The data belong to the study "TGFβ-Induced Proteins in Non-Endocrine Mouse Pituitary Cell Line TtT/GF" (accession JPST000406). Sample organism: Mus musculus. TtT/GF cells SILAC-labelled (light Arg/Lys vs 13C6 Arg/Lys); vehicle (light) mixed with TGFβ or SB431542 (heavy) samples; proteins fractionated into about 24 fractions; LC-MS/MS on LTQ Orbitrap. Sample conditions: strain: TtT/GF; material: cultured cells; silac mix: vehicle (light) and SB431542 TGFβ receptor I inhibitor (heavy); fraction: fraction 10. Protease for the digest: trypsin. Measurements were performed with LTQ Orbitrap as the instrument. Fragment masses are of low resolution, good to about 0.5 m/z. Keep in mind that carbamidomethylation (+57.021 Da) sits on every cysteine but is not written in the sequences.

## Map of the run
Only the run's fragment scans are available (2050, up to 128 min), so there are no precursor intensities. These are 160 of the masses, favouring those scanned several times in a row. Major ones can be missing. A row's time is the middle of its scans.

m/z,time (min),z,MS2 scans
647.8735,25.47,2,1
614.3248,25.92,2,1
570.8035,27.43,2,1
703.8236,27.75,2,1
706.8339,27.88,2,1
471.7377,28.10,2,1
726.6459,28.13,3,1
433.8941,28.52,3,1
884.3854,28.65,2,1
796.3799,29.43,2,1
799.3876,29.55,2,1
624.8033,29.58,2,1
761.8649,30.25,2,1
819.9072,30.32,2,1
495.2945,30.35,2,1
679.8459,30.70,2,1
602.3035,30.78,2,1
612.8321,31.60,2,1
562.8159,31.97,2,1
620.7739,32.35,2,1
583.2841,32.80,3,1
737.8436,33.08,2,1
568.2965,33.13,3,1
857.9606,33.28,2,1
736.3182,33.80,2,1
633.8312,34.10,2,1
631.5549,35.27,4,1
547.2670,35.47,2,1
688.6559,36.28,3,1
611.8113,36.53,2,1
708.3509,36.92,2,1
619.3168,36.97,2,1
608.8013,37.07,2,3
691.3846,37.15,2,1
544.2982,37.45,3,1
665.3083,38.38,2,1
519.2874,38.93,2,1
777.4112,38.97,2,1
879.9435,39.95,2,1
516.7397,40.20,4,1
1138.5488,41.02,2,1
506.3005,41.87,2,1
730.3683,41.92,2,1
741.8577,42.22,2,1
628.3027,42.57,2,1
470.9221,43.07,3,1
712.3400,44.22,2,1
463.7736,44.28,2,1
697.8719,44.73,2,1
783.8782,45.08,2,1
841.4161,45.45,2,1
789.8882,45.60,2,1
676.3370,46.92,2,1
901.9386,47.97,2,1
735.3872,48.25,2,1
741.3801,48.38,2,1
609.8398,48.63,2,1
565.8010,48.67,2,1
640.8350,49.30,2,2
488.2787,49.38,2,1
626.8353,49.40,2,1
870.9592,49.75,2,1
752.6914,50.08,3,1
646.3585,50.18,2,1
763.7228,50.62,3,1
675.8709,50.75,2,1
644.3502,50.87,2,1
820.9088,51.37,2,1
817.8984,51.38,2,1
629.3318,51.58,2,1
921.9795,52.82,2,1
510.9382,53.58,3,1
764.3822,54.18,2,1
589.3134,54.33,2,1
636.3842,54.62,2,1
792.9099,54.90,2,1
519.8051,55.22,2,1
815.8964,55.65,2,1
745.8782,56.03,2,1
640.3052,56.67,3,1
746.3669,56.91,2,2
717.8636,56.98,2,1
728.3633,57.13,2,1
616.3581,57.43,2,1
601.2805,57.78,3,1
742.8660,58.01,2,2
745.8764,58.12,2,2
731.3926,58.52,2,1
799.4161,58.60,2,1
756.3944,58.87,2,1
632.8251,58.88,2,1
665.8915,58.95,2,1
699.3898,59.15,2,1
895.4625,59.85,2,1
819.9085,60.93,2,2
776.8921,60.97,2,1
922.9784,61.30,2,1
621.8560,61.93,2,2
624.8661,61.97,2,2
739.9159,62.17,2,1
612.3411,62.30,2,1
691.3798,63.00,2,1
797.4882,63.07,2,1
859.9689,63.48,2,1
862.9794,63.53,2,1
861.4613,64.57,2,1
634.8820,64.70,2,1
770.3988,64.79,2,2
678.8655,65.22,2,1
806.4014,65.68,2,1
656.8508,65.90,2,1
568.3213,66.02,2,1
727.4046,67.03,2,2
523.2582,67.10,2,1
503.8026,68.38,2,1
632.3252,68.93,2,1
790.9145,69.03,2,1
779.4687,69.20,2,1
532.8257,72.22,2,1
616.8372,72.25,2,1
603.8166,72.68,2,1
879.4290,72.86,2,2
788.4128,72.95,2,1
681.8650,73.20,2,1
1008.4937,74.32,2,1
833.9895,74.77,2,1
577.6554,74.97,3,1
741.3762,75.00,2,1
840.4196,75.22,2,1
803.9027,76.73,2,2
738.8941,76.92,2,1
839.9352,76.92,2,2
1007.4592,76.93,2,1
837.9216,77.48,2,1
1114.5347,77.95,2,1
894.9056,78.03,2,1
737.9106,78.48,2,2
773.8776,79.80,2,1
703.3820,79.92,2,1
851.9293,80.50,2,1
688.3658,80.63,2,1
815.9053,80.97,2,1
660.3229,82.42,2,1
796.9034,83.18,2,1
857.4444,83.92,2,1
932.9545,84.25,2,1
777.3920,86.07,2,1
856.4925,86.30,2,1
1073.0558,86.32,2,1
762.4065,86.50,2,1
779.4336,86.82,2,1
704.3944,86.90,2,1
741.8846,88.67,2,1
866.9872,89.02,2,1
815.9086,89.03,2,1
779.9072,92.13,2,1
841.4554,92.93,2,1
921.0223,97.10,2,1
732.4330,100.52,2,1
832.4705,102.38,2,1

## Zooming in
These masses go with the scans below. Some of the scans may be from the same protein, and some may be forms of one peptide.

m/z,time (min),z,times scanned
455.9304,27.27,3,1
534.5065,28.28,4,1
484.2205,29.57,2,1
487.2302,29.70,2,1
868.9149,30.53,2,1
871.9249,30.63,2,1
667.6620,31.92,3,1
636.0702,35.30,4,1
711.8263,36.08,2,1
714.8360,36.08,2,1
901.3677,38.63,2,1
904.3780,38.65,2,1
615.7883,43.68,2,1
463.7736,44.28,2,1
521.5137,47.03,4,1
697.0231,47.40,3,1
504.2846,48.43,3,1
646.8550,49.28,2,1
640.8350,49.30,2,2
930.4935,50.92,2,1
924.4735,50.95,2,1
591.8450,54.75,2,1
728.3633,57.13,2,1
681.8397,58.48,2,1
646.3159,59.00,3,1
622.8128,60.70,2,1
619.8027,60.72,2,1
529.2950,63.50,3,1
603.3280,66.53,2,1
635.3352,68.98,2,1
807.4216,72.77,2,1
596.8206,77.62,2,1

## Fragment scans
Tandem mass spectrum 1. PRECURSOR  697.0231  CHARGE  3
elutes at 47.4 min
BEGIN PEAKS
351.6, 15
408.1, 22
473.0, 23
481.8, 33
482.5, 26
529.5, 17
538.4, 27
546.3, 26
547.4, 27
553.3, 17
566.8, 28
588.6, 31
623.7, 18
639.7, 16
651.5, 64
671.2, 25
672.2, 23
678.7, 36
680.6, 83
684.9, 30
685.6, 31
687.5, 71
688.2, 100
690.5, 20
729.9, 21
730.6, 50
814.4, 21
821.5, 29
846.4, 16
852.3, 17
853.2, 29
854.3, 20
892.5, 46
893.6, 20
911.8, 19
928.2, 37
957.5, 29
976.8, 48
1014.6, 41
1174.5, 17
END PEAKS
Best hit: HPDSHQLFIGNLPHEVDK[Label:13C(6)]
Reliability: 99%
Source protein: Ras GTPase-activating protein-binding protein 1 (G3bp1, P97855)
Fragment ions:
| m/z | ion |
|---|---|
| 351.6 | b6++ |
| 408.1 | b7++ |
| 481.8 | b8++ |
| 529.5 | b9-H2O++ |
| 538.4 | b9++ |
| 566.8 | b10++ |
| 623.7 | b11++ |
| 651.5 | y17+++ |
| 680.6 | b12++ |
| 730.6 | y6 |
| 911.8 | b16++ |
| 928.2 | y16++ |
| 957.5 | y8 |
| 976.8 | y17++ |
| 1014.6 | y9 |

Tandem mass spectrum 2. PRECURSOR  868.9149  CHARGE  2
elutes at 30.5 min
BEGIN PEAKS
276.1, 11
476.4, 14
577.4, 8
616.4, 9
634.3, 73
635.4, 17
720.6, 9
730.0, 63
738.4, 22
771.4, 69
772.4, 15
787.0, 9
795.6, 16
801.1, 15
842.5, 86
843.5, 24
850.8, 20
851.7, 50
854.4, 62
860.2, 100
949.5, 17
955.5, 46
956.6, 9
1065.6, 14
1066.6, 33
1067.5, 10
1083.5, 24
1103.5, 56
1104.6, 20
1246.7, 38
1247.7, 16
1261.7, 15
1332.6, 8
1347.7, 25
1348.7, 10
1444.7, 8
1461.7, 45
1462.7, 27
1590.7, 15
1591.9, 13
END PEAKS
Best hit: FNQTYQLAHGTAEEK
Reliability: 99%
Source protein: Tubulin--tyrosine ligase-like protein 12 (Ttll12, Q3UDE2)
Fragment ions:
| m/z | ion |
|---|---|
| 276.1 | y2 |
| 476.4 | y4 |
| 577.4 | y5 |
| 616.4 | y6-H2O |
| 634.3 | y6 |
| 635.4 | y6 isotope |
| 738.4 | y13++ |
| 771.4 | y7 |
| 772.4 | y7 isotope |
| 795.6 | y14++ |
| 842.5 | y8 |
| 843.5 | y8 isotope |
| 860.2 | p-H2O++ |
| 949.5 | b8-NH3 |
| 955.5 | y9 |
| 956.6 | y9 isotope |
| 1065.6 | y10-H2O |
| 1083.5 | y10 |
| 1103.5 | b9 |
| 1104.6 | b9 isotope |
| 1246.7 | y11 |
| 1247.7 | y11 isotope |
| 1261.7 | b11 |
| 1332.6 | b12 |
| 1347.7 | y12 |
| 1348.7 | y12 isotope |
| 1444.7 | b13-NH3 |
| 1461.7 | b13 |
| 1462.7 | b13 isotope |
| 1590.7 | b14 |
| 1591.9 | b14 isotope |

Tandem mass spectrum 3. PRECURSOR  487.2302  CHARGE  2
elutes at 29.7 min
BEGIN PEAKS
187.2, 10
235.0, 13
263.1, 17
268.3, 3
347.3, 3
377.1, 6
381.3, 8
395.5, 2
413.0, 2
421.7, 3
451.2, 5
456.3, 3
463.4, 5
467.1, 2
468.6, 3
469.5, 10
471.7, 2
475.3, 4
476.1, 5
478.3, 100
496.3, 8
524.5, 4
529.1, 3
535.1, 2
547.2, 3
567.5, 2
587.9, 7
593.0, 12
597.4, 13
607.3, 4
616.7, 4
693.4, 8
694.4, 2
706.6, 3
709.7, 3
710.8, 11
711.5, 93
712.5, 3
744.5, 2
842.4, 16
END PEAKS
Best hit: MMNTDLSR[Label:13C(6)]
Reliability: 99%
Source protein: Large ribosomal subunit protein uL4 (Rpl4, Q9D8E6)
Fragment ions:
| m/z | ion |
|---|---|
| 235.0 | a2 |
| 263.1 | b2 |
| 268.3 | y2 |
| 377.1 | b3 |
| 381.3 | y3 |
| 421.7 | y7++ |
| 478.3 | p-H2O++ |
| 496.3 | y4 |
| 597.4 | y5 |
| 693.4 | y6-H2O |
| 711.5 | y6 |
| 712.5 | y6 isotope |
| 842.4 | y7 |

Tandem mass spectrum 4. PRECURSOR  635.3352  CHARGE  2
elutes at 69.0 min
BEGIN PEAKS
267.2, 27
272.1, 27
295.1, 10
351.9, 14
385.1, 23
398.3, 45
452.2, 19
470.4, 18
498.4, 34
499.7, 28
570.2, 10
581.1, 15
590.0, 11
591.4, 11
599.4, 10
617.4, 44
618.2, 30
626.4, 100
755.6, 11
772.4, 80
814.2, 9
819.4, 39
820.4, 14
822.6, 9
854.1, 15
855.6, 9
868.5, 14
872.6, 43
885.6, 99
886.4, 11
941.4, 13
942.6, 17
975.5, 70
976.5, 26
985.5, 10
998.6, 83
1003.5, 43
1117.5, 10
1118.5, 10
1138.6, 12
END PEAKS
Best hit: DGVILCTLMNK[Label:13C(6)]
Reliability: 99%
Source protein: Calponin-2 (Cnn2, Q08093)
Fragment ions:
| m/z | ion |
|---|---|
| 267.2 | y2 |
| 272.1 | b3 |
| 385.1 | b4 |
| 398.3 | y3 |
| 470.4 | a5 |
| 498.4 | b5 |
| 626.4 | p-H2O++ |
| 772.4 | y6 |
| 868.5 | y7-NH3 |
| 872.6 | b8 |
| 885.6 | y7 |
| 886.4 | y7 isotope |
| 985.5 | b9-H2O |
| 998.6 | y8 |
| 1003.5 | b9 |

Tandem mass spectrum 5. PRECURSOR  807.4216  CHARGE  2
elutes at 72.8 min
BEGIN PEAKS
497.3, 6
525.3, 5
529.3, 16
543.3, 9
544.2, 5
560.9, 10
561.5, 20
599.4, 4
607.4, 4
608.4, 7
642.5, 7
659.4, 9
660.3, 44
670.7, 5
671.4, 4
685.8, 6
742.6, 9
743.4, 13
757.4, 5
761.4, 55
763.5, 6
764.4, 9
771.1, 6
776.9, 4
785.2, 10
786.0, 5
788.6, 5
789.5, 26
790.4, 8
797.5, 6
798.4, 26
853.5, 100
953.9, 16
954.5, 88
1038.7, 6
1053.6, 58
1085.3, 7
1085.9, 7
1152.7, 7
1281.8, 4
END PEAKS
Best hit: GFQEVVTPNIFNSR[Label:13C(6)]
Reliability: 99%
Source protein: Threonine--tRNA ligase 1, cytoplasmic (Tars1, Q9D0R2)
Fragment ions:
| m/z | ion |
|---|---|
| 529.3 | y4 |
| 543.3 | b5-H2O |
| 561.5 | b5 |
| 660.3 | b6 |
| 743.4 | b7-H2O |
| 761.4 | b7 |
| 798.4 | p-H2O++ |
| 853.5 | y7 |
| 954.5 | y8 |
| 1053.6 | y9 |
| 1152.7 | y10 |
| 1281.8 | y11 |

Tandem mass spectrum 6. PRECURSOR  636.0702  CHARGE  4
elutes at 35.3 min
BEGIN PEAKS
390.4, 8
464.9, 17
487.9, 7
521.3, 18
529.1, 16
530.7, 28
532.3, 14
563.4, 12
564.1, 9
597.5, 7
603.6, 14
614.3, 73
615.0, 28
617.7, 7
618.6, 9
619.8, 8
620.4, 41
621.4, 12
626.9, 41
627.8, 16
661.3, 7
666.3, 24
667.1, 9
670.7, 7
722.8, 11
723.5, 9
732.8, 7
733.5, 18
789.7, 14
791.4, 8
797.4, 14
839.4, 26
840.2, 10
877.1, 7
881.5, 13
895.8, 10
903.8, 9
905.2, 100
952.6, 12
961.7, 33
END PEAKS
Best hit: R[Label:13C(6)]PTCVIMVK[Label:13C(6)]PHEEYQETYDK[Label:13C(6)]
Reliability: 99%
Source protein: H/ACA ribonucleoprotein complex subunit 2 (Nhp2, Q9CRB2)
Fragment ions:
| m/z | ion |
|---|---|
| 487.9 | b12+++ |
| 521.3 | b4 |
| 532.3 | y4 |
| 620.4 | b5 |
| 621.4 | b5 isotope |
| 661.3 | y5 |
| 670.7 | b16+++ |
| 722.8 | y11++ |
| 733.5 | b6 |
| 839.4 | y13++ |
| 877.1 | b14++ |
| 905.2 | y14++ |
| 952.6 | y7 |
| 961.7 | y15++ |

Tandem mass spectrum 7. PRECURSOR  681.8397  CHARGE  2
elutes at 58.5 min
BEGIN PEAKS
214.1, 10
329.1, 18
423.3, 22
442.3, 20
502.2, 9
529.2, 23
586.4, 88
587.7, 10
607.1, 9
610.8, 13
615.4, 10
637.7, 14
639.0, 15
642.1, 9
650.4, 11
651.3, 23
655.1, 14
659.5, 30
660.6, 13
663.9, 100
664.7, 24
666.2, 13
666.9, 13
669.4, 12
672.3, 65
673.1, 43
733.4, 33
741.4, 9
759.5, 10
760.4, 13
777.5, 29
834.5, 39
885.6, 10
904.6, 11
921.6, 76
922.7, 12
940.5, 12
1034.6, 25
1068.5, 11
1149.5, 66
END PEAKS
Best hit: NVDLSTFYQNR[Label:13C(6)]
Reliability: 99%
Source protein: Mitochondrial import receptor subunit TOM70 (Tomm70, Q9CZW5)
Fragment ions:
| m/z | ion |
|---|---|
| 214.1 | b2 |
| 329.1 | b3 |
| 423.3 | y3 |
| 442.3 | b4 |
| 529.2 | b5 |
| 586.4 | y4 |
| 672.3 | p-H2O++ |
| 733.4 | y5 |
| 759.5 | b7-H2O |
| 760.4 | b7-NH3 |
| 777.5 | b7 |
| 834.5 | y6 |
| 921.6 | y7 |
| 922.7 | y7 isotope |
| 940.5 | b8 |
| 1034.6 | y8 |
| 1068.5 | b9 |
| 1149.5 | y9 |

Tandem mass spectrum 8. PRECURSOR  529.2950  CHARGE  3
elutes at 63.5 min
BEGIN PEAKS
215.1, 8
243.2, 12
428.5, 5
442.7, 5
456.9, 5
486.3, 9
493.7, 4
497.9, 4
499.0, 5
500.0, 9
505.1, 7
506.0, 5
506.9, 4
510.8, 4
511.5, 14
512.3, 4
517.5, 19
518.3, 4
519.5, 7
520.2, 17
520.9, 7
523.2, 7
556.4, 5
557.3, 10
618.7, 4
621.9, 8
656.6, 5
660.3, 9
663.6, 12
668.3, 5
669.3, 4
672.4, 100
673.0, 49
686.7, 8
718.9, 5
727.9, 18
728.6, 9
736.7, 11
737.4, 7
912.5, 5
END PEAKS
Best hit: IETMLGDVAVAVHPK[Label:13C(6)]
Reliability: 99%
Source protein: Valine--tRNA ligase (Vars1, Q9Z1Q9)
Fragment ions:
| m/z | ion |
|---|---|
| 215.1 | a2 |
| 243.2 | b2 |
| 486.3 | y4 |
| 500.0 | y10++ |
| 556.4 | y11++ |
| 557.3 | y5 |
| 621.9 | y12++ |
| 656.6 | y6 |
| 660.3 | b13-H2O++ or b13-NH3++ |
| 663.6 | y13-H2O++ |
| 672.4 | y13++ |
| 727.9 | y14-H2O++ |
| 736.7 | y14++ |
| 912.5 | b9-H2O |

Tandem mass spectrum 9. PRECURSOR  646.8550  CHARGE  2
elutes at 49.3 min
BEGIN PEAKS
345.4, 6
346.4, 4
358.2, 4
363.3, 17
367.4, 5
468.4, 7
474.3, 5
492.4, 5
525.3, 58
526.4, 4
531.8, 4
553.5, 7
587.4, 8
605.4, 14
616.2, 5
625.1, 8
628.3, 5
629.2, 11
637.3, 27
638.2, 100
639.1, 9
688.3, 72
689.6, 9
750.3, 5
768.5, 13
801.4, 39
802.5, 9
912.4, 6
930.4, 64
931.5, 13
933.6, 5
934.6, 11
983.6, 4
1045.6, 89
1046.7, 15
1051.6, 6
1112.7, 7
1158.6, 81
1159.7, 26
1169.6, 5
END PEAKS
Best hit: K[Label:13C(6)]LDELYGTWR[Label:13C(6)]
Reliability: 99%
Source protein: Large ribosomal subunit protein uL4 (Rpl4, Q9D8E6)
Fragment ions:
| m/z | ion |
|---|---|
| 345.4 | b3-H2O |
| 363.3 | b3 |
| 367.4 | y2 |
| 468.4 | y3 |
| 474.3 | b4-H2O |
| 492.4 | b4 |
| 525.3 | y4 |
| 526.4 | y4 isotope |
| 587.4 | b5-H2O |
| 605.4 | b5 |
| 638.2 | p-H2O++ |
| 688.3 | y5 |
| 750.3 | b6-H2O |
| 768.5 | b6 |
| 801.4 | y6 |
| 802.5 | y6 isotope |
| 912.4 | y7-H2O |
| 930.4 | y7 |
| 931.5 | y7 isotope |
| 1045.6 | y8 |
| 1046.7 | y8 isotope |
| 1112.7 | b9 |
| 1158.6 | y9 |
| 1159.7 | y9 isotope |

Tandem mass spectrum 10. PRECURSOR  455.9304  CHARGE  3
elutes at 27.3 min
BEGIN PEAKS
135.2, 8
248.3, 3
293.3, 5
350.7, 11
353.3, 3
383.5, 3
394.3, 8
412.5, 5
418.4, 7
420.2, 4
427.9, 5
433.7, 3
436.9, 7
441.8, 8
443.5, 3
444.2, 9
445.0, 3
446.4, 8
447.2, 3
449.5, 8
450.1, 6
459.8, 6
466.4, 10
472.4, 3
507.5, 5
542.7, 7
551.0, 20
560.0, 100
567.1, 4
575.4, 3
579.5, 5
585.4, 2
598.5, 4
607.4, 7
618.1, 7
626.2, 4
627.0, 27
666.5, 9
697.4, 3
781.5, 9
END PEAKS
Best hit: LK[Label:13C(6)]AEHDSILAEK[Label:13C(6)]
Reliability: 99%
Source protein: Threonine--tRNA ligase 1, cytoplasmic (Tars1, Q9D0R2)
Fragment ions:
| m/z | ion |
|---|---|
| 135.2 | y1-H2O |
| 248.3 | b2 |
| 350.7 | b6++ |
| 353.3 | y3 |
| 394.3 | b7++ |
| 459.8 | y8++ |
| 466.4 | y4 |
| 507.5 | b9++ |
| 551.0 | y10-H2O++ |
| 560.0 | y10++ |
| 579.5 | y5 |
| 585.4 | b5 |
| 607.4 | b11++ |
| 627.0 | y11++ |
| 666.5 | y6 |
| 781.5 | y7 |

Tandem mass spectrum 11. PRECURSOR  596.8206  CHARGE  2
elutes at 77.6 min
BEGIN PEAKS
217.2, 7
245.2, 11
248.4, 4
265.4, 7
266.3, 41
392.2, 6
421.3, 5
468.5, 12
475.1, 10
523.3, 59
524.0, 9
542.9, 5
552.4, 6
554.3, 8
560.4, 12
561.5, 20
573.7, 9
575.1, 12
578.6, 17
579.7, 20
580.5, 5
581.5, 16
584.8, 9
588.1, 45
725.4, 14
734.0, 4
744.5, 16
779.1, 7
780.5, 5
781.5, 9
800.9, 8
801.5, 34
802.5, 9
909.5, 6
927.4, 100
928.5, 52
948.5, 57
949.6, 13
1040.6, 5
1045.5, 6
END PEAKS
Best hit: FPFGYISDLK[Label:13C(6)]
Reliability: 99%
Source protein: Leukocyte elastase inhibitor A (Serpinb1a, Q9D154) (or a close relative)
Fragment ions:
| m/z | ion |
|---|---|
| 217.2 | a2 |
| 245.2 | b2 |
| 248.4 | y2-H2O |
| 266.3 | y2 |
| 392.2 | b3 |
| 421.3 | a4 |
| 468.5 | y4 |
| 475.1 | y8++ |
| 523.3 | y9++ |
| 581.5 | y5 |
| 588.1 | p-H2O++ |
| 725.4 | b6 |
| 744.5 | y6 |
| 801.5 | y7 |
| 802.5 | y7 isotope |
| 909.5 | b8-H2O |
| 927.4 | b8 |
| 928.5 | b8 isotope |
| 948.5 | y8 |
| 949.6 | y8 isotope |
| 1040.6 | b9 |
| 1045.5 | y9 |

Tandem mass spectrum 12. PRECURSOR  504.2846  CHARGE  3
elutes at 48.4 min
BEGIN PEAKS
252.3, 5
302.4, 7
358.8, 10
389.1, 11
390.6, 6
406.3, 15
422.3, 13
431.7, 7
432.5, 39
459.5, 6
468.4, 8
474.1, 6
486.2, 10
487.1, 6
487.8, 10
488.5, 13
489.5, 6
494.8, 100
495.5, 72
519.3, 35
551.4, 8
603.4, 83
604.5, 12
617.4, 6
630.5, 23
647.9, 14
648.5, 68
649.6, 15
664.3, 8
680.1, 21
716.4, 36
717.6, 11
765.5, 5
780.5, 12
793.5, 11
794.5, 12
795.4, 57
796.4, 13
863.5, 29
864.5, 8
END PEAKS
Best hit: R[Label:13C(6)]ENLEFIDVHVK[Label:13C(6)]
Reliability: 99%
Source protein: Leukocyte elastase inhibitor A (Serpinb1a, Q9D154)
Fragment ions:
| m/z | ion |
|---|---|
| 252.3 | y2 |
| 302.4 | y5++ |
| 358.8 | y6++ |
| 406.3 | b3 |
| 432.5 | y7++ |
| 487.8 | y8-H2O++ |
| 488.5 | y4 |
| 489.5 | y4 isotope |
| 519.3 | b4 |
| 603.4 | y5 |
| 604.5 | y5 isotope |
| 630.5 | b10++ |
| 648.5 | b5 |
| 649.6 | b5 isotope |
| 680.1 | b11++ |
| 716.4 | y6 |
| 717.6 | y6 isotope |
| 795.4 | b6 |
| 796.4 | b6 isotope |
| 863.5 | y7 |
| 864.5 | y7 isotope |

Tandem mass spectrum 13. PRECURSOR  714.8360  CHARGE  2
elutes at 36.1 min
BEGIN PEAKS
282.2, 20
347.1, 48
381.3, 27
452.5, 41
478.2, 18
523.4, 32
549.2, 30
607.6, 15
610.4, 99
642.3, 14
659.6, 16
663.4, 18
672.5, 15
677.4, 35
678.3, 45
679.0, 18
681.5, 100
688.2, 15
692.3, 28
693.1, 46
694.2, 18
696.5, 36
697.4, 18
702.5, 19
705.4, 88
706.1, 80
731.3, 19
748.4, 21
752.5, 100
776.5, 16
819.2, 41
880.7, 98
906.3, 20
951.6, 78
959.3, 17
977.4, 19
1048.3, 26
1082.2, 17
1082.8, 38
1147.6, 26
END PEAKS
Best hit: CGEMAQAASAAVTR[Label:13C(6)]
Reliability: 99%
Source protein: Valine--tRNA ligase (Vars1, Q9Z1Q9)
Fragment ions:
| m/z | ion |
|---|---|
| 282.2 | y2 |
| 347.1 | b3 |
| 381.3 | y3 |
| 452.5 | y4 |
| 478.2 | b4 |
| 523.4 | y5 |
| 549.2 | b5 |
| 610.4 | y6 |
| 663.4 | y7-H2O |
| 677.4 | b6 |
| 681.5 | y7 |
| 705.4 | p-H2O++ |
| 731.3 | b7-NH3 |
| 748.4 | b7 |
| 752.5 | y8 |
| 819.2 | b8 |
| 880.7 | y9 |
| 906.3 | b9 |
| 951.6 | y10 |
| 959.3 | b10-H2O |
| 977.4 | b10 |
| 1048.3 | b11 |
| 1082.8 | y11 |
| 1147.6 | b12 |

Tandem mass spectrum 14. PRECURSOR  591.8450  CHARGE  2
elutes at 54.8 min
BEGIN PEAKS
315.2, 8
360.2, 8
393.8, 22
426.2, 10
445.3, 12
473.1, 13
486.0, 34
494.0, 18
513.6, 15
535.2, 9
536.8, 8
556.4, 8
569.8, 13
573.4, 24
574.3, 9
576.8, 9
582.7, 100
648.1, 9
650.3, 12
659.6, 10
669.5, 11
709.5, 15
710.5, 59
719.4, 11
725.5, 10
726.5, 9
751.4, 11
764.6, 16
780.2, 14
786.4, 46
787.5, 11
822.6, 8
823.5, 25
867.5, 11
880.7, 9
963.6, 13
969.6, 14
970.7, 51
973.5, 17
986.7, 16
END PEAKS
Best hit: LVFLGEQSVGK[Label:13C(6)]
Reliability: 99%
Source protein: Ras-related protein Rab-6A (Rab6a, P35279) (or a close relative)
Fragment ions:
| m/z | ion |
|---|---|
| 360.2 | b3 |
| 445.3 | a4 |
| 486.0 | y9++ |
| 582.7 | p-H2O++ |
| 659.6 | b6 |
| 710.5 | y7 |
| 823.5 | y8 |
| 970.7 | y9 |
| 973.5 | b9 |

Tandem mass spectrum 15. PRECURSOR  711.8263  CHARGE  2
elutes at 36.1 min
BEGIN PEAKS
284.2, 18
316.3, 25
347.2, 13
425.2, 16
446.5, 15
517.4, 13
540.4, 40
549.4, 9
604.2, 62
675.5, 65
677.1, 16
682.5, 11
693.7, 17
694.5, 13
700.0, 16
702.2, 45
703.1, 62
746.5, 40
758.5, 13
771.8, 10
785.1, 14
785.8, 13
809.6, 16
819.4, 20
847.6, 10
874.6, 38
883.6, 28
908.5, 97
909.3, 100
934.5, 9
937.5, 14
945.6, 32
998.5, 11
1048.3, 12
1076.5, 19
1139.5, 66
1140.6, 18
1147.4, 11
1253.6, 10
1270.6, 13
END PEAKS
Compared with scan 13, this peptide measures about 6.02 Da lighter. Shared peaks include scan 13's b3, b5 and b8. Moved by the same mass: scan 13's y4 to 446.5, y5 to 517.4, y7 to 675.5, y8 to 746.5, y9 to 874.6.
Best hit: CGEMAQAASAAVTR
Reliability: 99%
Source protein: Valine--tRNA ligase (Vars1, Q9Z1Q9)
Fragment ions:
| m/z | ion |
|---|---|
| 347.2 | b3 |
| 446.5 | y4 |
| 517.4 | y5 |
| 549.4 | b5 |
| 675.5 | y7 |
| 703.1 | p-H2O++ |
| 746.5 | y8 |
| 819.4 | b8 |
| 874.6 | y9 |
| 945.6 | y10 |
| 1076.5 | y11 |

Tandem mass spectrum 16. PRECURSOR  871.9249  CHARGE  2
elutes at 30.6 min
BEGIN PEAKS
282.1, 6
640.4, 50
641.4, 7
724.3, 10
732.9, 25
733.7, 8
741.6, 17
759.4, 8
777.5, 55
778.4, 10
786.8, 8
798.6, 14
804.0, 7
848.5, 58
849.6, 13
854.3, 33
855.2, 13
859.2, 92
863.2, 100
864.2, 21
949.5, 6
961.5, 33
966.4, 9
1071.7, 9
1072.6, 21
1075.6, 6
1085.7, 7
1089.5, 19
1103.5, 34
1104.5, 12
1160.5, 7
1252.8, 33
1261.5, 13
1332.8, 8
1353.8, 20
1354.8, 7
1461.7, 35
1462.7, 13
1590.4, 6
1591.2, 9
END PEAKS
Relative to scan 2, the neutral mass is about 6.02 Da heavier. Shared peaks include scan 2's b9, b11, b12 and b13. Moved by the same mass: scan 2's y2 to 282.1, y6 to 640.4, y7 to 777.5, y8 to 848.5, y9 to 961.5.
Best hit: FNQTYQLAHGTAEEK[Label:13C(6)]
Reliability: 99%
Source protein: Tubulin--tyrosine ligase-like protein 12 (Ttll12, Q3UDE2)
Fragment ions:
| m/z | ion |
|---|---|
| 282.1 | y2 |
| 640.4 | y6 |
| 641.4 | y6 isotope |
| 741.6 | y13++ |
| 759.4 | y7-H2O |
| 777.5 | y7 |
| 778.4 | y7 isotope |
| 798.6 | y14++ |
| 848.5 | y8 |
| 849.6 | y8 isotope |
| 863.2 | p-H2O++ |
| 949.5 | b8-NH3 |
| 961.5 | y9 |
| 1071.7 | y10-H2O |
| 1072.6 | y10-NH3 |
| 1075.6 | a9 |
| 1085.7 | b9-H2O |
| 1089.5 | y10 |
| 1103.5 | b9 |
| 1104.5 | b9 isotope |
| 1160.5 | b10 |
| 1252.8 | y11 |
| 1261.5 | b11 |
| 1332.8 | b12 |
| 1353.8 | y12 |
| 1354.8 | y12 isotope |
| 1461.7 | b13 |
| 1462.7 | b13 isotope |

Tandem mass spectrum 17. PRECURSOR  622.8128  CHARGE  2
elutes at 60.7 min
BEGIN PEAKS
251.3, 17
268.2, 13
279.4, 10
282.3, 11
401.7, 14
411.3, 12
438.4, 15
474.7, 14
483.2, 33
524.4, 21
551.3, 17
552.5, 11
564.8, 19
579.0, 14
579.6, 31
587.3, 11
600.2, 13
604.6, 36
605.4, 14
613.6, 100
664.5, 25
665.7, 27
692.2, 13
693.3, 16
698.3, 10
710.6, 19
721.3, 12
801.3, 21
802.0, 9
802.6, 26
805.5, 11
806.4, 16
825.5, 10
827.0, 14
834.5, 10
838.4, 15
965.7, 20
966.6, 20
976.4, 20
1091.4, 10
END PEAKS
Best hit: FMQQWLETR[Label:13C(6)]
Reliability: 99%
Source protein: Acylphosphatase-1 (Acyp1, P56376)
Fragment ions:
| m/z | ion |
|---|---|
| 251.3 | a2 |
| 279.4 | b2 |
| 282.3 | y2 |
| 411.3 | y3 |
| 524.4 | y4 |
| 613.6 | p-H2O++ |
| 710.6 | y5 |
| 721.3 | b5 |
| 834.5 | b6 |
| 838.4 | y6 |
| 966.6 | y7 |

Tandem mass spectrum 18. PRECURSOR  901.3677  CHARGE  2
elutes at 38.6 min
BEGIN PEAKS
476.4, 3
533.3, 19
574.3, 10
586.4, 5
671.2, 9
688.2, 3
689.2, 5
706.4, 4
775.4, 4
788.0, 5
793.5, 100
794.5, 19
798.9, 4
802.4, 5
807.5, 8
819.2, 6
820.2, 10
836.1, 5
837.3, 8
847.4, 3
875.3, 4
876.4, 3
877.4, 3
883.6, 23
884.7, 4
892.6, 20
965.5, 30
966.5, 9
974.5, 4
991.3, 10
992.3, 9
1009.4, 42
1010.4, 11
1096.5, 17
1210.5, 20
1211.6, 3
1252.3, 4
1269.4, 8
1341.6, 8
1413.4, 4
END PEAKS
Best hit: MGGGGTMNMGDPYGSGGQK
Reliability: 99%
Source protein: Splicing factor, proline- and glutamine-rich (Sfpq, Q8VIJ6)
Fragment ions:
| m/z | ion |
|---|---|
| 476.4 | y5 |
| 533.3 | y6 |
| 574.3 | b7-H2O |
| 671.2 | y13++ |
| 688.2 | b8-H2O |
| 689.2 | b8-NH3 |
| 706.4 | b8 |
| 775.4 | y8-H2O |
| 793.5 | y8 |
| 794.5 | y8 isotope |
| 807.5 | y17++ |
| 836.1 | y18++ |
| 837.3 | b9 |
| 877.4 | b10-NH3 |
| 892.6 | p-H2O++ |
| 965.5 | y10 |
| 966.5 | y10 isotope |
| 991.3 | b11-H2O |
| 1009.4 | b11 |
| 1010.4 | b11 isotope |
| 1096.5 | y11 |
| 1210.5 | y12 |
| 1211.6 | y12 isotope |
| 1269.4 | b13 |
| 1341.6 | y13 |
| 1413.4 | b15 |

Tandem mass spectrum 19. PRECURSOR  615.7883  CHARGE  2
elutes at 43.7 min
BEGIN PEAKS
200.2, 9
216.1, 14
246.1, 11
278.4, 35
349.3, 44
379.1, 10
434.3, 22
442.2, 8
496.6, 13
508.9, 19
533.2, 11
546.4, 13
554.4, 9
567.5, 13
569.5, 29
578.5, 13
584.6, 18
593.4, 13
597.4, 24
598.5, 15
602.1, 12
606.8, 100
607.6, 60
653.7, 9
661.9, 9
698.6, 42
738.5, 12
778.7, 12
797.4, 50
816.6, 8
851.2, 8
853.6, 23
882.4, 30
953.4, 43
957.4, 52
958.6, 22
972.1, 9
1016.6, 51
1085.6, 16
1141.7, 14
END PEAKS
Best hit: CLCVEGYAPR[Label:13C(6)]
Reliability: 99%
Source protein: Prolow-density lipoprotein receptor-related protein 1 (Lrp1, Q91ZX7)
Fragment ions:
| m/z | ion |
|---|---|
| 246.1 | a2 |
| 278.4 | y2 |
| 349.3 | y3 |
| 434.3 | b3 |
| 533.2 | b4 |
| 569.5 | y5 |
| 606.8 | p-H2O++ |
| 698.6 | y6 |
| 797.4 | y7 |
| 882.4 | b7 |
| 953.4 | b8 |
| 957.4 | y8 |
| 958.6 | y8 isotope |

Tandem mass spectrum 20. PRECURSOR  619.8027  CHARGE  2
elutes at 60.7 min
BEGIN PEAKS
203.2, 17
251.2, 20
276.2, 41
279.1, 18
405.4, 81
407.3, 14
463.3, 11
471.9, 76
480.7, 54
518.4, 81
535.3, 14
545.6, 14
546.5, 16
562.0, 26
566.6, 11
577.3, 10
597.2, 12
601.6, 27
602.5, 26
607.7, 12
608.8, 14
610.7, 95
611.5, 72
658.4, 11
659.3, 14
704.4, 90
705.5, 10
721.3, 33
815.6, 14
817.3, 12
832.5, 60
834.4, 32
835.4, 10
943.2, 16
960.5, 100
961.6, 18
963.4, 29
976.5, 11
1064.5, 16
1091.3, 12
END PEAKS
Against scan 17, this peptide measures about 6.02 Da lighter. Recurring here: scan 17's b2, b5 and b6. Shifted by that mass: that scan's y2 to 276.2, y3 to 405.4, y4 to 518.4, y5 to 704.4, y6 to 832.5.
Best hit: FMQQWLETR
Reliability: 99%
Source protein: Acylphosphatase-1 (Acyp1, P56376)
Fragment ions:
| m/z | ion |
|---|---|
| 251.2 | a2 |
| 276.2 | y2 |
| 279.1 | b2 |
| 405.4 | y3 |
| 407.3 | b3 |
| 480.7 | y7++ |
| 518.4 | y4 |
| 535.3 | b4 |
| 546.5 | y8++ |
| 610.7 | p-H2O++ |
| 704.4 | y5 |
| 705.5 | y5 isotope |
| 721.3 | b5 |
| 832.5 | y6 |
| 834.4 | b6 |
| 835.4 | b6 isotope |
| 960.5 | y7 |
| 961.6 | y7 isotope |
| 963.4 | b7 |
| 1064.5 | b8 |

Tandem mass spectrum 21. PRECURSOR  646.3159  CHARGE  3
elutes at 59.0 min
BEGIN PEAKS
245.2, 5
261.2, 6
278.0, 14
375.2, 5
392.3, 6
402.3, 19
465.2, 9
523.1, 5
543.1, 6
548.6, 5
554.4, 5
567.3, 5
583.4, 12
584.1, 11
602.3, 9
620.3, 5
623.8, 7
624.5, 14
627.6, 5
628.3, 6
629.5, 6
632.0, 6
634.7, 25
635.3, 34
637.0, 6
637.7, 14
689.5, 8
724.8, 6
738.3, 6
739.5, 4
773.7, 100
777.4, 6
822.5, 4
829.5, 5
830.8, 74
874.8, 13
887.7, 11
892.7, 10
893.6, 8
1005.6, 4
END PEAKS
Best hit: YNNPAMLHNIDQEMLK[Label:13C(6)]
Reliability: 99%
Source protein: COP9 signalosome complex subunit 3 (Cops3, O88543)
Fragment ions:
| m/z | ion |
|---|---|
| 261.2 | b2-NH3 |
| 278.0 | b2 |
| 375.2 | b3-NH3 |
| 392.3 | b3 |
| 543.1 | b5-NH3 |
| 567.3 | y9++ |
| 623.8 | y10++ |
| 689.5 | y11++ |
| 724.8 | y12++ |
| 773.7 | y13++ |
| 830.8 | y14++ |
| 887.7 | y15++ |
| 892.7 | b15++ |

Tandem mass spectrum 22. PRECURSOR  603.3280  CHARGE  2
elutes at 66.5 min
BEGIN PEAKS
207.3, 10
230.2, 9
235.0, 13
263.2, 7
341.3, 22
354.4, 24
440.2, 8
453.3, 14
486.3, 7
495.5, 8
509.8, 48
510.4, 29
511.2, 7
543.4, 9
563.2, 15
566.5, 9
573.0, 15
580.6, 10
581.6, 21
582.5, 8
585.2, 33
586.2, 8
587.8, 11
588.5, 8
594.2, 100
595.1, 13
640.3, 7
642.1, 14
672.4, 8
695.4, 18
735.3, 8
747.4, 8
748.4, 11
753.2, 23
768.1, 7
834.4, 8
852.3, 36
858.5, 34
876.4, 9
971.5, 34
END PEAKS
Best hit: SFLYEIVSNK[Label:13C(6)]
Reliability: 99%
Source protein: Deoxynucleoside triphosphate triphosphohydrolase SAMHD1 (Samhd1, Q60710)
Fragment ions:
| m/z | ion |
|---|---|
| 207.3 | a2 |
| 235.0 | b2 |
| 354.4 | y3 |
| 453.3 | y4 |
| 486.3 | y8++ |
| 566.5 | y5 |
| 594.2 | p-H2O++ |
| 640.3 | b5 |
| 695.4 | y6 |
| 735.3 | b6-H2O |
| 834.4 | b7-H2O |
| 852.3 | b7 |
| 858.5 | y7 |
| 971.5 | y8 |

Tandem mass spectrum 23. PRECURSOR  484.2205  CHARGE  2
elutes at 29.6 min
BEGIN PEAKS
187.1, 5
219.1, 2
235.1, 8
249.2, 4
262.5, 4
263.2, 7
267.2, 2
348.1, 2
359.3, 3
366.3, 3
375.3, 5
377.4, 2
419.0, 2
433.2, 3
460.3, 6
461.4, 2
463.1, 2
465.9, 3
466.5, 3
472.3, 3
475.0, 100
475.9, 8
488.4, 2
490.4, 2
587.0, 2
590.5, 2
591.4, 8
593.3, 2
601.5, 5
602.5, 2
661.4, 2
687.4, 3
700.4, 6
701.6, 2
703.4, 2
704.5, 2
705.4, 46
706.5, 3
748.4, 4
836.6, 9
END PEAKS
Against scan 3, the neutral mass is about 6.02 Da lighter. Shared peaks include that scan's b2. Shifted by that mass: scan 3's y3 to 375.3, y5 to 591.4, y6 to 705.4, y7 to 836.6.
Best hit: MMNTDLSR
Reliability: 99%
Source protein: Large ribosomal subunit protein uL4 (Rpl4, Q9D8E6)
Fragment ions:
| m/z | ion |
|---|---|
| 263.2 | b2 |
| 359.3 | b3-H2O |
| 375.3 | y3 |
| 460.3 | b4-H2O |
| 475.0 | p-H2O++ |
| 591.4 | y5 |
| 593.3 | b5 |
| 687.4 | y6-H2O |
| 705.4 | y6 |
| 836.6 | y7 |

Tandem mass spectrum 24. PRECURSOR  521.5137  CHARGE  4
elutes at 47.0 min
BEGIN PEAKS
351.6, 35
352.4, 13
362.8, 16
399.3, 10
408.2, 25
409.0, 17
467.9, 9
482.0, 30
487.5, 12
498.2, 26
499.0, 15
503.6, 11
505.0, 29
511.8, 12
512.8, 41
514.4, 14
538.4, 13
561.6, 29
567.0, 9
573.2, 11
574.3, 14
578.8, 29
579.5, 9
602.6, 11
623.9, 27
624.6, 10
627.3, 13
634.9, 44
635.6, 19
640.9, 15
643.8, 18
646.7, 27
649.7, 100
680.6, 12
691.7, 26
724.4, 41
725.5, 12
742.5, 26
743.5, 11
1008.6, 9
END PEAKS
Against scan 1, the neutral mass is about 6.02 Da lighter. Recurring here: scan 1's b6++, b7++, b8++, b9++, b10++, b11++ and b12++. Moved by the same mass, divided by the ion's charge: that scan's y6 to 724.4, y9 to 1008.6, y17+++ to 649.7.
Best hit: HPDSHQLFIGNLPHEVDK
Reliability: 99%
Source protein: Ras GTPase-activating protein-binding protein 1 (G3bp1, P97855)
Fragment ions:
| m/z | ion |
|---|---|
| 351.6 | b6++ |
| 362.8 | y6++ |
| 408.2 | b7++ |
| 482.0 | b8++ |
| 505.0 | y9++ |
| 538.4 | b9++ |
| 561.6 | y10++ |
| 567.0 | b10++ |
| 574.3 | b5 |
| 578.8 | y15+++ |
| 623.9 | b11++ |
| 627.3 | y5 |
| 634.9 | y11++ |
| 646.7 | b17+++ |
| 649.7 | y17+++ |
| 680.6 | b12++ |
| 691.7 | y12++ |
| 724.4 | y6 |
| 725.5 | y6 isotope |
| 1008.6 | y9 |

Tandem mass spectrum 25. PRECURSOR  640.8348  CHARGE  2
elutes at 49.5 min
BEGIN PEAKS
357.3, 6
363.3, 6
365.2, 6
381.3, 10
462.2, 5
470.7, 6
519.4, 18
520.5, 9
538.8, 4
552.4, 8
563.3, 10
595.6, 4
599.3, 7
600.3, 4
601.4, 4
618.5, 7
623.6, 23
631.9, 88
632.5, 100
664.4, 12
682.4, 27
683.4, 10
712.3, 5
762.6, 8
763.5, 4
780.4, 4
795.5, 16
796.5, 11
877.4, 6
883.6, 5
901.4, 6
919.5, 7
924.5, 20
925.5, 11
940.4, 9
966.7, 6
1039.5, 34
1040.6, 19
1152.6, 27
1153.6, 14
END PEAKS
Best hit: KLDELYGTWR
Reliability: 99%
Source protein: Large ribosomal subunit protein uL4 (Rpl4, Q9D8E6)
Fragment ions:
| m/z | ion |
|---|---|
| 357.3 | b3 |
| 462.2 | y3 |
| 519.4 | y4 |
| 599.3 | b5 |
| 631.9 | p-H2O++ |
| 664.4 | y5-H2O |
| 682.4 | y5 |
| 683.4 | y5 isotope |
| 762.6 | b6 |
| 763.5 | b6 isotope |
| 795.5 | y6 |
| 796.5 | y6 isotope |
| 924.5 | y7 |
| 925.5 | y7 isotope |
| 1039.5 | y8 |
| 1040.6 | y8 isotope |
| 1152.6 | y9 |
| 1153.6 | y9 isotope |

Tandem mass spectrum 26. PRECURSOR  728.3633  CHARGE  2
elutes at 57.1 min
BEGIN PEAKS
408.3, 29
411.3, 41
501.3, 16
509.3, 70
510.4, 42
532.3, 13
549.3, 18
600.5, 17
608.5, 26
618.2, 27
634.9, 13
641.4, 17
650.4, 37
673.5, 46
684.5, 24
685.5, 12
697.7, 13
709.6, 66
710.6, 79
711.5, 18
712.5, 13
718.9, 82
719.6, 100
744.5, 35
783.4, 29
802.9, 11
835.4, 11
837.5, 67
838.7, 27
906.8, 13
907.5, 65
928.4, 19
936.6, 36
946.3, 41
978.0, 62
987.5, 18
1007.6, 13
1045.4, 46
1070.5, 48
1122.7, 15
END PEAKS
Best hit: GVTQYYAYVTER[Label:13C(6)]
Reliability: 99%
Source protein: Probable ATP-dependent RNA helicase DDX6 (Ddx6, P54823)
Fragment ions:
| m/z | ion |
|---|---|
| 411.3 | y3 |
| 532.3 | b5-NH3 |
| 549.3 | b5 |
| 650.4 | y10++ |
| 673.5 | y5 |
| 719.6 | p-H2O++ |
| 744.5 | y6 |
| 783.4 | b7 |
| 907.5 | y7 |
| 928.4 | b8-H2O |
| 946.3 | b8 |
| 1045.4 | b9 |
| 1070.5 | y8 |

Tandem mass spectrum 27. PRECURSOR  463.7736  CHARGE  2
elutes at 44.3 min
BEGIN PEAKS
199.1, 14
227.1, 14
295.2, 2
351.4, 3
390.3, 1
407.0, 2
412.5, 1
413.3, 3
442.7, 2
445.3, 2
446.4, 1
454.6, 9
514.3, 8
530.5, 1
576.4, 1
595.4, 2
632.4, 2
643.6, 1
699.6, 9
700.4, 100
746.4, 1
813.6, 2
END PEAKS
Best hit: LIGEYGLR[Label:13C(6)]
Reliability: 99%
Source protein: Small ribosomal subunit protein uS4 (Rps9, Q6ZWN5)
Fragment ions:
| m/z | ion |
|---|---|
| 199.1 | a2 |
| 227.1 | b2 |
| 351.4 | y3 |
| 413.3 | b4 |
| 454.6 | p-H2O++ |
| 514.3 | y4 |
| 576.4 | b5 |
| 700.4 | y6 |
| 813.6 | y7 |

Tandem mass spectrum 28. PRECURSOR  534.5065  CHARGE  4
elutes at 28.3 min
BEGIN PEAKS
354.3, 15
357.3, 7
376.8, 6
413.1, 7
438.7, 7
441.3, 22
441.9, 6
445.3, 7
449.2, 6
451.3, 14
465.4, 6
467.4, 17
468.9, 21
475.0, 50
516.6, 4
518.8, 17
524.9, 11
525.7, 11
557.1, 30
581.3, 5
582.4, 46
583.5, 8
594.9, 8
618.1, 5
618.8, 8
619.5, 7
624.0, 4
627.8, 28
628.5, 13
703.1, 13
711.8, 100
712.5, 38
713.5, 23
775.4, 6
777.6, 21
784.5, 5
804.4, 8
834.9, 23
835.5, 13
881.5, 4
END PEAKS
Best hit: HTHIDK[Label:13C(6)]PDCSGPAMDISNK[Label:13C(6)]
Reliability: 90%
Source protein: Transmembrane 9 superfamily member 2 (Tm9sf2, P58021)
Fragment ions:
| m/z | ion |
|---|---|
| 354.3 | y3 |
| 357.3 | y6++ |
| 441.3 | y8++ |
| 451.3 | b12+++ |
| 467.4 | y4 |
| 475.0 | b13+++ |
| 518.8 | b14+++ |
| 557.1 | b15+++ |
| 582.4 | y5 |
| 583.5 | y5 isotope |
| 618.8 | b11-H2O++ |
| 703.1 | b13-H2O++ |
| 711.8 | b13++ |
| 713.5 | y6 |
| 777.6 | b14++ |
| 784.5 | y7 |
| 834.9 | b15++ |
| 835.5 | b7 |
| 881.5 | y8 |

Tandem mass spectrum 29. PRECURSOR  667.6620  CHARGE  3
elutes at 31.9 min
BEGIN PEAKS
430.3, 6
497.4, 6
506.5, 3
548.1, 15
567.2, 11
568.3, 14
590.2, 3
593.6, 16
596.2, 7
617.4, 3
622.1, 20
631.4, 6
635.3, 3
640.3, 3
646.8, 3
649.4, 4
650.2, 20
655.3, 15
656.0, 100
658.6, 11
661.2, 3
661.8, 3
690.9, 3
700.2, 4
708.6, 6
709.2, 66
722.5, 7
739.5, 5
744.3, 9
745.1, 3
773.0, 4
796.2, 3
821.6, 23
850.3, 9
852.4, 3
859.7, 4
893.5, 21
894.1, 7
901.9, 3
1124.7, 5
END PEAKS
Best hit: QSSGPGASSGPGGDHSELIVR[Label:13C(6)]
Reliability: 99%
Source protein: a variant or close relative of Elongation factor 1-delta (Eef1d, P57776)
Fragment ions:
| m/z | ion |
|---|---|
| 430.3 | y7++ |
| 506.5 | y4 |
| 548.1 | y17+++ |
| 567.2 | b7-H2O or y18+++ |
| 568.3 | b7-NH3 |
| 593.6 | y11++ |
| 617.4 | y5-H2O |
| 622.1 | y12++ |
| 635.3 | y5 |
| 640.3 | b15++ |
| 655.3 | b8-NH3 |
| 661.8 | p-H2O+++ |
| 709.2 | y14++ |
| 722.5 | y6 |
| 744.3 | y15++ |
| 773.0 | y16++ |
| 821.6 | y17++ |
| 850.3 | y18++ |
| 859.7 | y7 |
| 893.5 | y19++ |

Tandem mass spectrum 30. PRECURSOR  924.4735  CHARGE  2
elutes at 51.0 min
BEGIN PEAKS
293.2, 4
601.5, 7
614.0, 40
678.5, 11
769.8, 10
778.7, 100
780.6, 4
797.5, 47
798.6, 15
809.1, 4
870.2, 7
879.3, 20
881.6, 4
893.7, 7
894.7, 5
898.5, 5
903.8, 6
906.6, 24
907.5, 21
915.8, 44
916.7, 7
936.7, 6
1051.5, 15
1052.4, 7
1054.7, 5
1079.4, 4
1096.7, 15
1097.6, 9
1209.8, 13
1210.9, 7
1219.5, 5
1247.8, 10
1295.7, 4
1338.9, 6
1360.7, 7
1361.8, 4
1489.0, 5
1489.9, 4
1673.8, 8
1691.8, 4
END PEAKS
Best hit: YESLELCRPVLQQGR
Reliability: 99%
Source protein: Clathrin heavy chain 1 (Cltc, Q68FD5)
Fragment ions:
| m/z | ion |
|---|---|
| 293.2 | b2 |
| 601.5 | y5 |
| 614.0 | y10++ |
| 678.5 | y11++ |
| 769.8 | y13-H2O++ or y13-NH3++ |
| 778.7 | y13++ |
| 780.6 | y7-NH3 |
| 797.5 | y7 |
| 798.6 | y7 isotope |
| 809.1 | b13++ |
| 915.8 | p-H2O++ |
| 1051.5 | b8 |
| 1052.4 | b8 isotope |
| 1096.7 | y9-NH3 |
| 1097.6 | y9-NH3 isotope |
| 1247.8 | b10 |
| 1338.9 | y11-NH3 |
| 1360.7 | b11 |
| 1361.8 | b11 isotope |
| 1489.0 | b12 |
| 1489.9 | b12 isotope |
| 1673.8 | b14 |

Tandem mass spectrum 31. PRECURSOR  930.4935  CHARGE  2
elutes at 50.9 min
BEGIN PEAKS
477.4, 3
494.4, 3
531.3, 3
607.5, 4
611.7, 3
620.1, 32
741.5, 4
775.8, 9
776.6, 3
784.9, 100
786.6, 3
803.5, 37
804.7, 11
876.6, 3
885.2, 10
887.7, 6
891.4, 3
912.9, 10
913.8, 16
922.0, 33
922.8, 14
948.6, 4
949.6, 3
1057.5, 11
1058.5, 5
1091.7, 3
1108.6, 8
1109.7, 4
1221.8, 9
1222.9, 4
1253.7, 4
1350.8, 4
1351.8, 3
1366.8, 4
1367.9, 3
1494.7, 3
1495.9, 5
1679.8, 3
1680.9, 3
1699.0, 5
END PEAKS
Best hit: YESLELCR[Label:13C(6)]PVLQQGR[Label:13C(6)]
Reliability: 99%
Source protein: Clathrin heavy chain 1 (Cltc, Q68FD5)
Fragment ions:
| m/z | ion |
|---|---|
| 477.4 | y4-NH3 |
| 494.4 | y4 |
| 607.5 | y5 |
| 620.1 | y10++ |
| 784.9 | y13++ |
| 786.6 | y7-NH3 |
| 803.5 | y7 |
| 804.7 | y7 isotope |
| 922.0 | p-H2O++ |
| 948.6 | y8-NH3 |
| 949.6 | y8-NH3 isotope |
| 1057.5 | b8 |
| 1058.5 | b8 isotope |
| 1108.6 | y9-NH3 |
| 1109.7 | y9-NH3 isotope |
| 1221.8 | y10-NH3 |
| 1222.9 | y10-NH3 isotope |
| 1253.7 | b10 |
| 1350.8 | y11-NH3 |
| 1351.8 | y11-NH3 isotope |
| 1366.8 | b11 |
| 1494.7 | b12 |

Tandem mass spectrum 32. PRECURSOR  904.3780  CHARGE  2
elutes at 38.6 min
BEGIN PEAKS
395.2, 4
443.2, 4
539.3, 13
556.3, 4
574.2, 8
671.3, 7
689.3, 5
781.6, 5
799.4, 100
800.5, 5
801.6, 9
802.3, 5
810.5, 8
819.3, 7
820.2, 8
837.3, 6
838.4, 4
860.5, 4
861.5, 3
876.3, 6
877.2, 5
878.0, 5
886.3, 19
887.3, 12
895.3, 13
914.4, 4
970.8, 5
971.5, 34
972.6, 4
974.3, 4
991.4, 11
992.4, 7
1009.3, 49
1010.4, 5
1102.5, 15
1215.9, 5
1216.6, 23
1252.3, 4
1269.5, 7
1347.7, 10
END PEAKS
Relative to scan 18, the neutral mass is about 6.02 Da heavier. The peaks in common include that scan's b9, b11 and b13. Shifted by that mass: that scan's y6 to 539.3, y8 to 799.4, y10 to 971.5, y11 to 1102.5, y12 to 1216.6.
Best hit: MGGGGTMNMGDPYGSGGQK[Label:13C(6)]
Reliability: 99%
Source protein: Splicing factor, proline- and glutamine-rich (Sfpq, Q8VIJ6)
Fragment ions:
| m/z | ion |
|---|---|
| 395.2 | y4 |
| 443.2 | b6-H2O |
| 539.3 | y6 |
| 574.2 | b7-H2O |
| 689.3 | b8-NH3 |
| 799.4 | y8 |
| 800.5 | y8 isotope |
| 801.6 | y17-H2O++ |
| 810.5 | y17++ |
| 819.3 | b9-H2O |
| 820.2 | b9-NH3 |
| 837.3 | b9 |
| 838.4 | b9 isotope |
| 876.3 | b10-H2O |
| 895.3 | p-H2O++ |
| 914.4 | y9 |
| 971.5 | y10 |
| 972.6 | y10 isotope |
| 991.4 | b11-H2O |
| 1009.3 | b11 |
| 1010.4 | b11 isotope |
| 1102.5 | y11 |
| 1216.6 | y12 |
| 1269.5 | b13 |
| 1347.7 | y13 |

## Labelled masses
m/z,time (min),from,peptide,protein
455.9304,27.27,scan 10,LK[Label:13C(6)]AEHDSILAEK[Label:13C(6)],Tars1
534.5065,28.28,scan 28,HTHIDK[Label:13C(6)]PDCSGPAMDISNK[Label:13C(6)],Tm9sf2
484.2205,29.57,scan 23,MMNTDLSR,Rpl4
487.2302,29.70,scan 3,MMNTDLSR[Label:13C(6)],Rpl4
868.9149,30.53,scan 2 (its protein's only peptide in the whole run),FNQTYQLAHGTAEEK,Ttll12 (rests on one peptide)
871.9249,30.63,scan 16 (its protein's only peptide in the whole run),FNQTYQLAHGTAEEK[Label:13C(6)],Ttll12 (rests on one peptide)
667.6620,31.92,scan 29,QSSGPGASSGPGGDHSELIVR[Label:13C(6)],a variant or close relative of Eef1d
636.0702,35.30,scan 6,R[Label:13C(6)]PTCVIMVK[Label:13C(6)]PHEEYQETYDK[Label:13C(6)],Nhp2
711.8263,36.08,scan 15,CGEMAQAASAAVTR,Vars1
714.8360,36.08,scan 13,CGEMAQAASAAVTR[Label:13C(6)],Vars1
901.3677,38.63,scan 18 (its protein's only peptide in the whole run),MGGGGTMNMGDPYGSGGQK,Sfpq (rests on one peptide)
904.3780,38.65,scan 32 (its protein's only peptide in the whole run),MGGGGTMNMGDPYGSGGQK[Label:13C(6)],Sfpq (rests on one peptide)
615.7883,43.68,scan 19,CLCVEGYAPR[Label:13C(6)],Lrp1
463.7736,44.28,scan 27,LIGEYGLR[Label:13C(6)],Rps9
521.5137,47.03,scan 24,HPDSHQLFIGNLPHEVDK,G3bp1
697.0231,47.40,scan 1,HPDSHQLFIGNLPHEVDK[Label:13C(6)],G3bp1
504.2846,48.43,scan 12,R[Label:13C(6)]ENLEFIDVHVK[Label:13C(6)],Serpinb1a
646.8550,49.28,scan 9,K[Label:13C(6)]LDELYGTWR[Label:13C(6)],Rpl4
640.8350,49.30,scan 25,KLDELYGTWR,Rpl4
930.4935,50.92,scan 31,YESLELCR[Label:13C(6)]PVLQQGR[Label:13C(6)],Cltc
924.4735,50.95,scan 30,YESLELCRPVLQQGR,Cltc
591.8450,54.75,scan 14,LVFLGEQSVGK[Label:13C(6)],Rab6a (or a close relative)
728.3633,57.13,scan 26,GVTQYYAYVTER[Label:13C(6)],Ddx6
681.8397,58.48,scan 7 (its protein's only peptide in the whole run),NVDLSTFYQNR[Label:13C(6)],Tomm70 (rests on one peptide)
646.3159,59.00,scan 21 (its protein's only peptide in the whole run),YNNPAMLHNIDQEMLK[Label:13C(6)],Cops3 (rests on one peptide)
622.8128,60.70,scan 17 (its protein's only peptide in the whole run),FMQQWLETR[Label:13C(6)],Acyp1 (rests on one peptide)
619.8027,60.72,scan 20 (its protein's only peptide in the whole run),FMQQWLETR,Acyp1 (rests on one peptide)
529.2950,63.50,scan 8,IETMLGDVAVAVHPK[Label:13C(6)],Vars1
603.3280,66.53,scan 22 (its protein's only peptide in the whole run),SFLYEIVSNK[Label:13C(6)],Samhd1 (rests on one peptide)
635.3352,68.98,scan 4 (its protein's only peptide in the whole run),DGVILCTLMNK[Label:13C(6)],Cnn2 (rests on one peptide)
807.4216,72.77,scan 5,GFQEVVTPNIFNSR[Label:13C(6)],Tars1
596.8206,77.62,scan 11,FPFGYISDLK[Label:13C(6)],Serpinb1a (or a close relative)

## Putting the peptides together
- Scans 3, 9, 23 and 25: 2 peptides of Large ribosomal subunit protein uL4 (Rpl4, Q9D8E6). These scans cover residues 259-268 and 284-291 of its 419 residues.
- Scans 5 and 10: 2 peptides of Threonine--tRNA ligase 1, cytoplasmic (Tars1, Q9D0R2). These scans cover residues 63-74 and 367-380 of its 722 residues.
- Scans 8, 13 and 15: 2 peptides of Valine--tRNA ligase (Vars1, Q9Z1Q9). These scans cover residues 537-551 and 681-694 of its 1263 residues.
- Scans 11 and 12: 2 peptides of Leukocyte elastase inhibitor A (Serpinb1a, Q9D154). These scans cover residues 204-213 and 261-272 of its 379 residues. 1 of the peptides could also come from a close relative.